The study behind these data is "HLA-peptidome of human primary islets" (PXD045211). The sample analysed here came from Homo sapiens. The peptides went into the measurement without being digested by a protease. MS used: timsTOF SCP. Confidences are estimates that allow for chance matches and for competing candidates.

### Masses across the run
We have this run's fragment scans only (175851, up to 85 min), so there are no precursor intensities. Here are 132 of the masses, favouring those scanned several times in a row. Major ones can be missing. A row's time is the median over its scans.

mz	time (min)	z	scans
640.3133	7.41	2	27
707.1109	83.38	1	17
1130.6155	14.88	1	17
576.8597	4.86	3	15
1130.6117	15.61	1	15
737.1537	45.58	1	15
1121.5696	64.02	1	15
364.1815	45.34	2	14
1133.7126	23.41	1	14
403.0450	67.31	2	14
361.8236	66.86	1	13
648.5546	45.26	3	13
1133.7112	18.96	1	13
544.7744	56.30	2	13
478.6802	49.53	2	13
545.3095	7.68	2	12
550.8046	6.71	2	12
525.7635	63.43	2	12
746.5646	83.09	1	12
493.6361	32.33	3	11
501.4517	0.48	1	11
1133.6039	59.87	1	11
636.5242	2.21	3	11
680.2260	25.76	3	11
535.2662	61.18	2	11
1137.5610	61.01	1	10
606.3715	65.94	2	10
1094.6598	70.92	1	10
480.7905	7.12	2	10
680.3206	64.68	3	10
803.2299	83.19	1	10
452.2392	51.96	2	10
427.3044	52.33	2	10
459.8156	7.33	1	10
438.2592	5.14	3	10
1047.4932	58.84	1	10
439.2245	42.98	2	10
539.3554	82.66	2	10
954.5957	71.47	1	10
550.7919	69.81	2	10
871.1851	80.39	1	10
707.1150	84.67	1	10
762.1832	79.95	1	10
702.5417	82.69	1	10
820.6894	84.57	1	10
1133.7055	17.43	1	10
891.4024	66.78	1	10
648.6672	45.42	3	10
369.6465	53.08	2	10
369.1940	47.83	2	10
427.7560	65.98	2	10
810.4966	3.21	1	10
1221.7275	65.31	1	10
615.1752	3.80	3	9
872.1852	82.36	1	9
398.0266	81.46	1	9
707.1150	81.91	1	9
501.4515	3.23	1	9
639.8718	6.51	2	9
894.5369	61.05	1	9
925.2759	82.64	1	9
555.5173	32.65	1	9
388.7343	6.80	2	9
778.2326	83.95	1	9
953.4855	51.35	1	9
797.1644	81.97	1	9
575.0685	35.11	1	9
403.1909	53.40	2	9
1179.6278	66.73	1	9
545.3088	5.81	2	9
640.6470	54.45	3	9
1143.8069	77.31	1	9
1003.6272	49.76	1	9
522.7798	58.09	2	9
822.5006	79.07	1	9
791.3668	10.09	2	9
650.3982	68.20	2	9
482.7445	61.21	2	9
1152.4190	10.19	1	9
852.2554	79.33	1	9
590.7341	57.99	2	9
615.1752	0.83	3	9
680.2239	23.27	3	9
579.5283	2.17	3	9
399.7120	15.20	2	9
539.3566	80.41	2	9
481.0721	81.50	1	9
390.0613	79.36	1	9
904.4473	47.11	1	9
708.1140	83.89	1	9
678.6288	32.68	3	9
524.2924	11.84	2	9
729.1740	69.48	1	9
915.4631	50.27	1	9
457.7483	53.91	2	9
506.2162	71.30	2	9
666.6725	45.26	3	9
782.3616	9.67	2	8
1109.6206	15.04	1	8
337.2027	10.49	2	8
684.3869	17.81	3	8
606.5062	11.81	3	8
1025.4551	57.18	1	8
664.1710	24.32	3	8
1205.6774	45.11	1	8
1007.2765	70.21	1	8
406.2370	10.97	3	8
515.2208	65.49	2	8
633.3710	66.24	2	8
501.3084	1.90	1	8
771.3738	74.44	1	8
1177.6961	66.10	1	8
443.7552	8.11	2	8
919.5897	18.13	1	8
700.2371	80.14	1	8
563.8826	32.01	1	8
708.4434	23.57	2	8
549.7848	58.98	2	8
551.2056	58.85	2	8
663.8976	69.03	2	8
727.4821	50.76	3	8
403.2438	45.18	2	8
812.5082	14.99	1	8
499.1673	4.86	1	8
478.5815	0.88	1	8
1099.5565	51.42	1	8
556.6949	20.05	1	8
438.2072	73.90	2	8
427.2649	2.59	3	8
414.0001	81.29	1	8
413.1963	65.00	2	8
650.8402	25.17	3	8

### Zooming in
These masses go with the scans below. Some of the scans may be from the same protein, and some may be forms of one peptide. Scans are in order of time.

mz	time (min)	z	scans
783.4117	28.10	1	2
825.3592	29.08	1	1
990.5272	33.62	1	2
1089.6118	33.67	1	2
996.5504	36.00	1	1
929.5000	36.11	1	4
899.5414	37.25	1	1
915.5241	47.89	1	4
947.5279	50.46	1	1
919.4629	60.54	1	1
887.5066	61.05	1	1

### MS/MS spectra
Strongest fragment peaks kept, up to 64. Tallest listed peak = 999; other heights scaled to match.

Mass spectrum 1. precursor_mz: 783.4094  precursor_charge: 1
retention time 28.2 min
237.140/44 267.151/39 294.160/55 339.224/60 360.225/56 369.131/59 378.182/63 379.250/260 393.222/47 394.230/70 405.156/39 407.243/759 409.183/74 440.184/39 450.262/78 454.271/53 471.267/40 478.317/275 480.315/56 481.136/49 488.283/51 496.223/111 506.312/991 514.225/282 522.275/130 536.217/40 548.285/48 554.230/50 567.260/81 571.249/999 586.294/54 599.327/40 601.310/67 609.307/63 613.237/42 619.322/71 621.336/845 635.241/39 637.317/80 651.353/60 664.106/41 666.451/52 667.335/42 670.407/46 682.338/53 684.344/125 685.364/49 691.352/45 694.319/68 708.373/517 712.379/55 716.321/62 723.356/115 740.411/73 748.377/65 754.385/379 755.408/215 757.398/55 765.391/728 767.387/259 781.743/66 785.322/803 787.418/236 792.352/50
Possible peptides:
1. VIGHVDSG | 0.95
From: Elongation factor 1-alpha 1 (EEF1A1, P68104) (or a close relative)
Explained peaks:
- y6, 571.249
- b5, 506.312
- b6, 621.336
- b4, 407.243
- p-H2O, 765.391
- b7, 708.373
- y5, 514.225
- a5, 478.317
- a4, 379.250
- y7, 684.344
- y5-H2O, 496.223
- int. GHVD, 409.183
- int. GHV, 294.160
- int. HV, 237.140

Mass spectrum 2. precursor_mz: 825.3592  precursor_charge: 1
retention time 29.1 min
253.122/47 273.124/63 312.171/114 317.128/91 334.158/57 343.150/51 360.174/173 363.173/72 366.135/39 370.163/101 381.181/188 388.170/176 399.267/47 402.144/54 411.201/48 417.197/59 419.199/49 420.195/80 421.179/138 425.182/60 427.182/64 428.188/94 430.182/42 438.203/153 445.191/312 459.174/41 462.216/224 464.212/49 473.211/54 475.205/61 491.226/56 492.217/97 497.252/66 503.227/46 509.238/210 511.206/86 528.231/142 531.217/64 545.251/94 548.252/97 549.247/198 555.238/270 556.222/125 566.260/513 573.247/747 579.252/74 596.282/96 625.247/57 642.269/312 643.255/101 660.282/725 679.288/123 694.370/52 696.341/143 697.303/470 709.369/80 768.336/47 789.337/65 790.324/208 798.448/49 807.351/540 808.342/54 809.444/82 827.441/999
Possible peptides:
1. GAMGAGQSF | 0.99
From: Zinc finger MIZ domain-containing protein 2 (ZMIZ2, Q8NF64)
Explained peaks:
- b7, 573.247
- b8, 660.282
- p-H2O, 807.351
- y6, 566.260
- y7, 697.303
- b6, 445.191
- b8-H2O, 642.269
- b7-H2O, 555.238
- y5, 509.238
- y3, 381.181
- b5, 388.170
- a5, 360.174
- y4, 438.203
- y4-NH3, 421.179
- b7-NH3, 556.222
- y7-H2O, 679.288
- b5-H2O, 370.163
- b8-NH3, 643.255
- y5-NH3, 492.217
- y6-H2O, 548.252
- a7, 545.251
- b4, 317.128
- y4-H2O, 420.195
- y3-H2O, 363.173
- b6-H2O, 427.182
- int. GQS, 273.124
- a6, 417.197
- y5-H2O, 491.226
- p-NH3, 808.342
- y8, 768.336
- y2, 253.122

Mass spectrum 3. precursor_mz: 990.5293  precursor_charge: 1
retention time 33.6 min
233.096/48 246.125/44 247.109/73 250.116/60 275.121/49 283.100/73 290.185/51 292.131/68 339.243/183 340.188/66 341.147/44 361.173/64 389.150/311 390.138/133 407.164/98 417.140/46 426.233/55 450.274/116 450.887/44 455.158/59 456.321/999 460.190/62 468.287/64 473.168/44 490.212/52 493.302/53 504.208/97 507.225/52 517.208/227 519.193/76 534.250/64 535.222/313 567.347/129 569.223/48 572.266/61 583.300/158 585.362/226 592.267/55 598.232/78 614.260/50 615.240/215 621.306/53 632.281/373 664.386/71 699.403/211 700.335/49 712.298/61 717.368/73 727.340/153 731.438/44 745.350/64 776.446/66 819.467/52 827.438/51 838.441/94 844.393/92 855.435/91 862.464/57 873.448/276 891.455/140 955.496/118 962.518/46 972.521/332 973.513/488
Possible peptides:
1. QYNEPLKV | 0.99
From: Protein RRP5 homolog (PDCD11, Q14690)
Explained peaks:
- y4, 456.321
- p-NH3, 973.513
- b5, 632.281
- p-H2O, 972.521
- b4, 535.222
- b7, 873.448
- b4-H2O, 517.208
- y5, 585.362
- b5-NH3, 615.240
- y6, 699.403
- int. PLK, 339.243
- b6-H2O, 727.340
- y5-H2O, 567.347
- int. YNEP, 504.208
- b7-H2O, 855.435
- a6, 717.368
- b2, 292.131
- int. EPL, 340.188
- b6, 745.350
- int. EPLK, 468.287
- y7, 862.464
- a4, 507.225
- b5-H2O, 614.260
- int. NEP, 341.147

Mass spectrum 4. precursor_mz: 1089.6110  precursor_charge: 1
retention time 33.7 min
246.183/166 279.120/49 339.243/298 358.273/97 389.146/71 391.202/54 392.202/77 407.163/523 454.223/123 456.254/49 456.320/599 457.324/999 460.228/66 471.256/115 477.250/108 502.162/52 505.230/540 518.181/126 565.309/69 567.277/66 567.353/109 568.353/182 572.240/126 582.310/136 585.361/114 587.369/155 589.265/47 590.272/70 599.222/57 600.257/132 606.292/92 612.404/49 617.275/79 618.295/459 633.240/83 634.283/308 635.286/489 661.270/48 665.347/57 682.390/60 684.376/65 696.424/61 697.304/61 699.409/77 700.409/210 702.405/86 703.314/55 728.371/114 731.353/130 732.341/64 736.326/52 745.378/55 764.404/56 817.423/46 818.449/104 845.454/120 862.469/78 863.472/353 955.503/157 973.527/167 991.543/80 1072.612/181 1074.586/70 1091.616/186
Compared with scan 3, this peptide measures about 99.08 Da heavier. The peaks in common include that scan's y4, y5, y6 and y7. Moved by the same mass: that scan's b2 to 391.202 (b3 here), b5 to 731.353 (b6 here).
Possible peptides:
1. VQYNEPLKV | 0.99
From: Protein RRP5 homolog (PDCD11, Q14690)
Explained peaks:
- y4, 456.320
- int. YNE, 407.163
- b5, 634.283
- int. PLK, 339.243
- y2, 246.183
- b8-NH3, 955.503
- b6, 731.353
- y7-NH3, 845.454
- y5, 585.361
- y5-H2O, 567.353
- a5, 606.292
- y7, 862.469
- y6, 699.409
- int. YNE-H2O, 389.146
- y6-NH3, 682.390
- b3, 391.202

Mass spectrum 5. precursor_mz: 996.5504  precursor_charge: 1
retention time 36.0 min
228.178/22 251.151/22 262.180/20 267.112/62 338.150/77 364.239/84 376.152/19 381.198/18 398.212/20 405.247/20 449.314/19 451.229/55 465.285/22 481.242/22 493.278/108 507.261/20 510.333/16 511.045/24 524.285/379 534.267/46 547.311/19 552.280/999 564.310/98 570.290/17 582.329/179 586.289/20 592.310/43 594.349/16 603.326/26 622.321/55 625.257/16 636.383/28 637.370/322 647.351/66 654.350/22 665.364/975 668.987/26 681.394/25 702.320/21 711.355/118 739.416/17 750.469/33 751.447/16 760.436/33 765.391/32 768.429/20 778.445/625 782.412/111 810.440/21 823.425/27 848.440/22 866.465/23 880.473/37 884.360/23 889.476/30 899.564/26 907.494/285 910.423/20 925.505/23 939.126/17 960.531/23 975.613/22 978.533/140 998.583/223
Possible peptides:
1. TLAEHIIEA | 0.99
From: Calmodulin-binding transcription activator 1 (CAMTA1, Q9Y6Y1)
Explained peaks:
- b5, 552.280
- b6, 665.364
- b7, 778.445
- a5, 524.285
- a6, 637.370
- b8, 907.494
- y5, 582.329
- p-H2O, 978.533
- y7, 782.412
- int. EHII, 493.278
- y5-H2O, 564.310
- int. HII, 364.239
- int. AEH, 338.150
- b6-H2O, 647.351
- int. EH, 267.112
- int. LAEH, 451.229
- b5-H2O, 534.267
- b7-H2O, 760.436
- b8-H2O, 889.476
- int. HI, 251.151

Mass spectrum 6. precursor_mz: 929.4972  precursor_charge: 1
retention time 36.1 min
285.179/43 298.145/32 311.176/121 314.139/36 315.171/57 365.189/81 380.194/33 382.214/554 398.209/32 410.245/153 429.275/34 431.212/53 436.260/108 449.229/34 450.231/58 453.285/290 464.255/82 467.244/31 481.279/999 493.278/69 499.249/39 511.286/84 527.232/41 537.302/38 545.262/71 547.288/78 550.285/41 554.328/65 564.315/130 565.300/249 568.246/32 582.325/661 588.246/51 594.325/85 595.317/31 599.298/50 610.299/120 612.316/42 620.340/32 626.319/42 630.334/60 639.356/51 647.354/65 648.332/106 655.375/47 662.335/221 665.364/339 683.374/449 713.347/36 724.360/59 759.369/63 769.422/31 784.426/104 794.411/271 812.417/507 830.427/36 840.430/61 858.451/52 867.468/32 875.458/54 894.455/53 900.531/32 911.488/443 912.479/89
Possible peptides:
1. APVNVTTEV | 0.99
From: Elongation factor 1-alpha 1 (EEF1A1, P68104) (or a close relative)
Explained peaks:
- b5, 481.279
- b6, 582.325
- b4, 382.214
- b8, 812.417
- b7, 683.374
- p-H2O, 911.488
- b7-H2O, 665.364
- a5, 453.285
- b8-H2O, 794.411
- b6-NH3, 565.300
- y6, 662.335
- int. PVNV, 410.245
- b6-H2O, 564.315
- int. PVN, 311.176
- a8, 784.426
- p-NH3, 912.479
- int. PVNVT, 511.286
- b5-NH3, 464.255
- b4-NH3, 365.189
- a6, 554.328
- int. NVT, 315.171
- y4-H2O, 431.212
- y8, 858.451
- a7, 655.375
- y4, 449.229

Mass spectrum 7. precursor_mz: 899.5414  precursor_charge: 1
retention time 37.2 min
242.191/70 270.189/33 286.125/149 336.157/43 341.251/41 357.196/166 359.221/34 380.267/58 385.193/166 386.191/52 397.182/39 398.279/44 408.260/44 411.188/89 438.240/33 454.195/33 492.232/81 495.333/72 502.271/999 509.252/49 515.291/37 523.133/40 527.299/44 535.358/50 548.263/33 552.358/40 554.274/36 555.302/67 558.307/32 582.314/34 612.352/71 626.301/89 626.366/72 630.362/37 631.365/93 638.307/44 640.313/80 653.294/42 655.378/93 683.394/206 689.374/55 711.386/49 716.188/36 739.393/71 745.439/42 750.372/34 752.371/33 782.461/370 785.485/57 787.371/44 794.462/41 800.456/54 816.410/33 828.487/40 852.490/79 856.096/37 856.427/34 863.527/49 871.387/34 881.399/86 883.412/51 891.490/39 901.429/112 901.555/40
Possible peptides:
1. GVLKPGMVV | 0.99
From: Elongation factor 1-alpha 1 (EEF1A1, P68104) (or a close relative)
Explained peaks:
- y5, 502.271
- b8, 782.461
- b7, 683.394
- int. PGMV, 385.193
- int. PGM, 286.125
- b5, 495.333
- a3, 242.191
- b4-H2O, 380.267
- int. PGMV M+1, 386.191
- b4, 398.279
- int. VLK, 341.251
- b6, 552.358
- y6, 630.362
- b3, 270.189

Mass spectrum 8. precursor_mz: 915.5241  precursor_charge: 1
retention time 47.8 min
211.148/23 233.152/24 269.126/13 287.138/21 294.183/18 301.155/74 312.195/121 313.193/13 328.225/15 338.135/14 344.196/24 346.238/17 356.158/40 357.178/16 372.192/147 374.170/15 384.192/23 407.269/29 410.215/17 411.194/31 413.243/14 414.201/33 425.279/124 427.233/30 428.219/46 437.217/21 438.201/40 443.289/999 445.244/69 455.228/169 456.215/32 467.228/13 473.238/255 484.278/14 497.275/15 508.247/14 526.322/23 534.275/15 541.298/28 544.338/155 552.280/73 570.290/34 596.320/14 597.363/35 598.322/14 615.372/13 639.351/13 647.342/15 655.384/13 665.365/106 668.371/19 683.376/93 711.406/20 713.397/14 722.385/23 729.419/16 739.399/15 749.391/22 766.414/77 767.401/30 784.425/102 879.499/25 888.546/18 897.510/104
Possible peptides:
1. SVNATPLTI | 0.99
From: Zinc finger MIZ domain-containing protein 2 (ZMIZ2, Q8NF64) (or a close relative)
Explained peaks:
- y4, 443.289
- b5, 473.238
- b5-H2O, 455.228
- y5, 544.338
- b4, 372.192
- y4-H2O, 425.279
- int. TPL, 312.195
- b7-H2O, 665.365
- p-H2O, 897.510
- b8, 784.425
- b7, 683.376
- b8-H2O, 766.414
- b3, 301.155
- b6-H2O, 552.280
- a5, 445.244
- y6-H2O, 597.363
- b6, 570.290
- b5-NH3, 456.215
- b8-NH3, 767.401
- a4, 344.196
- y2, 233.152
- int. PL, 211.148
- int. NATP, 384.192
- y5-H2O, 526.322
- int. NAT, 287.138
- y7-H2O, 711.406
- int. TPL-H2O, 294.183
- y3, 346.238
- y7, 729.419
- y3-H2O, 328.225
- int. TPLT, 413.243
- int. TPL M+1, 313.193
- int. NAT-H2O, 269.126
- y6, 615.372
- a7, 655.384

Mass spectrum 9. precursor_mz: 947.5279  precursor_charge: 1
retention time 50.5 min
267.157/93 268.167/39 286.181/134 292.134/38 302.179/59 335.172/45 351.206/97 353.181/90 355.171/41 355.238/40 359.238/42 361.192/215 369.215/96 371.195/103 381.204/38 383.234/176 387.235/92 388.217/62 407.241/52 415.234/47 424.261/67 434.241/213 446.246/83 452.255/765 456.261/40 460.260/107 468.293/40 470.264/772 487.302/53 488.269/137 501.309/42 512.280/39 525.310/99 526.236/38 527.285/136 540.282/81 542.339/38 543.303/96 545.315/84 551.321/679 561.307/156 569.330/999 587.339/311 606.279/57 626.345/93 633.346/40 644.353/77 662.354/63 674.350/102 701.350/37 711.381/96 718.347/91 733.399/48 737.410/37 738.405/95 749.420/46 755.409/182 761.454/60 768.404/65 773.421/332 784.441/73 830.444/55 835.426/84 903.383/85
Possible peptides:
1. SVVTTVWGV | 0.99
From: Zinc finger MIZ domain-containing protein 2 (ZMIZ2, Q8NF64) (or a close relative)
Explained peaks:
- b6-H2O, 569.330
- b5-H2O, 470.264
- b7, 773.421
- b6, 587.339
- y3, 361.192
- b7-H2O, 755.409
- y5, 561.307
- b5, 488.269
- b3, 286.181
- y4, 460.260
- y5-H2O, 543.303
- b4-H2O, 369.215
- b4, 387.235
- y6-H2O, 644.353
- y6, 662.354
- b8, 830.444

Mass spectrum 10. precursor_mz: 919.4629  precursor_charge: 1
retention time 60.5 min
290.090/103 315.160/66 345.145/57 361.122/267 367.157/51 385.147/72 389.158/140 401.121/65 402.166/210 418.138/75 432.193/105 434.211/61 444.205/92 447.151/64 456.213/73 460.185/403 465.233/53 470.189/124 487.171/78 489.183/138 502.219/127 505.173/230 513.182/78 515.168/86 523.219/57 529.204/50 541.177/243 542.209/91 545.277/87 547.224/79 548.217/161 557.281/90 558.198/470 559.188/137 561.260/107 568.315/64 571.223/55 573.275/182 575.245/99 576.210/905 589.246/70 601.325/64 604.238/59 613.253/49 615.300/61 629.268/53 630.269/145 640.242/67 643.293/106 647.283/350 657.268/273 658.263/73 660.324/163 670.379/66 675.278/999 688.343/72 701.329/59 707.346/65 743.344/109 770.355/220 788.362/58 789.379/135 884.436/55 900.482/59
Possible peptides:
1. SQADCAVLI | 0.95
From: Elongation factor 1-alpha 1 (EEF1A1, P68104) (or a close relative)
Explained peaks:
- b7, 675.278
- b6, 576.210
- b6-H2O, 558.198
- a7, 647.283
- b7-H2O, 657.268
- int. ADCA, 361.122
- b5, 505.173
- b8-H2O, 770.355
- b4, 402.166
- a6, 548.217
- b6-NH3, 559.188
- int. QADC, 418.138
- b7-H2O M+1, 658.263
- b8, 788.362

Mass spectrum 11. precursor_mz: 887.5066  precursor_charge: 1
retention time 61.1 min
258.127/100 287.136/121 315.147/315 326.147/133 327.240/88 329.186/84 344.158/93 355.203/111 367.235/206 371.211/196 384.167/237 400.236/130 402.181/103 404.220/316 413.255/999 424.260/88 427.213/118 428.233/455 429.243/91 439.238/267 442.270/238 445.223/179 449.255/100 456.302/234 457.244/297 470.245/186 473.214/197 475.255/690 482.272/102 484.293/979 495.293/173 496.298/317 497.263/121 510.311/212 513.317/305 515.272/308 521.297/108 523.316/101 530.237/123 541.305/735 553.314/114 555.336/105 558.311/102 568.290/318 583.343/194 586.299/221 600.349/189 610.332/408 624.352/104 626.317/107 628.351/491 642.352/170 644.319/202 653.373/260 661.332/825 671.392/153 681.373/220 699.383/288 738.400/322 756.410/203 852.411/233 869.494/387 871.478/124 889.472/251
Possible peptides:
1. LLWAGSAGL | 0.99
From: 1-acyl-sn-glycerol-3-phosphate acyltransferase alpha (AGPAT1, Q99943)
Explained peaks:
- b3, 413.255
- b4, 484.293
- y7, 661.332
- b5, 541.305
- y6, 475.255
- b6, 628.351
- int. LWAG, 428.233
- b6-H2O, 610.332
- p-H2O, 869.494
- b8-H2O, 738.400
- y5, 404.220
- int. WAG, 315.147
- a5, 513.317
- y6-H2O, 457.244
- b7, 699.383
- a4, 456.302
- b7-H2O, 681.373
- b8, 756.410
- int. LWA, 371.211
- a6, 600.349
- a7, 671.392
- int. AGSA, 287.136
- int. WAGS, 402.181
- b5-H2O, 523.316
- int. WA, 258.127
- int. LWAG M+1, 429.243
- y4-H2O, 329.186

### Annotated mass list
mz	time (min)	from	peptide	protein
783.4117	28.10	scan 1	VIGHVDSG	EEF1A1 (or a close relative)
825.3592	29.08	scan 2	GAMGAGQSF	ZMIZ2
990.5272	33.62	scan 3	QYNEPLKV	PDCD11
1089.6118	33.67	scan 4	VQYNEPLKV	PDCD11
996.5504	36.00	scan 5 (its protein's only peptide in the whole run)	TLAEHIIEA	CAMTA1 (rests on one peptide)
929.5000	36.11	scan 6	APVNVTTEV	EEF1A1 (or a close relative)
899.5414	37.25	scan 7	GVLKPGMVV	EEF1A1 (or a close relative)
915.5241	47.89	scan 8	SVNATPLTI	ZMIZ2 (or a close relative)
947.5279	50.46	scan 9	SVVTTVWGV	ZMIZ2 (or a close relative)
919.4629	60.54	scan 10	SQADCAVLI	EEF1A1 (or a close relative)
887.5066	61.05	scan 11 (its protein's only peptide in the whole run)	LLWAGSAGL	AGPAT1 (rests on one peptide)

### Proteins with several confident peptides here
- Scans 1, 6, 7 and 10: 4 peptides of Elongation factor 1-alpha 1 (EEF1A1, P68104). These scans cover residues 12-19, 107-115, 270-278 and 281-289 of its 462 residues. Each could also come from a close relative.
- Scans 2, 8 and 9: 3 peptides of Zinc finger MIZ domain-containing protein 2 (ZMIZ2, Q8NF64). These scans cover residues 40-48, 183-191 and 490-498 of its 920 residues. 2 of the peptides could also come from a close relative.
- Scans 3 and 4: 2 peptides of Protein RRP5 homolog (PDCD11, Q14690). These scans cover residues 1685-1693 of its 1871 residues.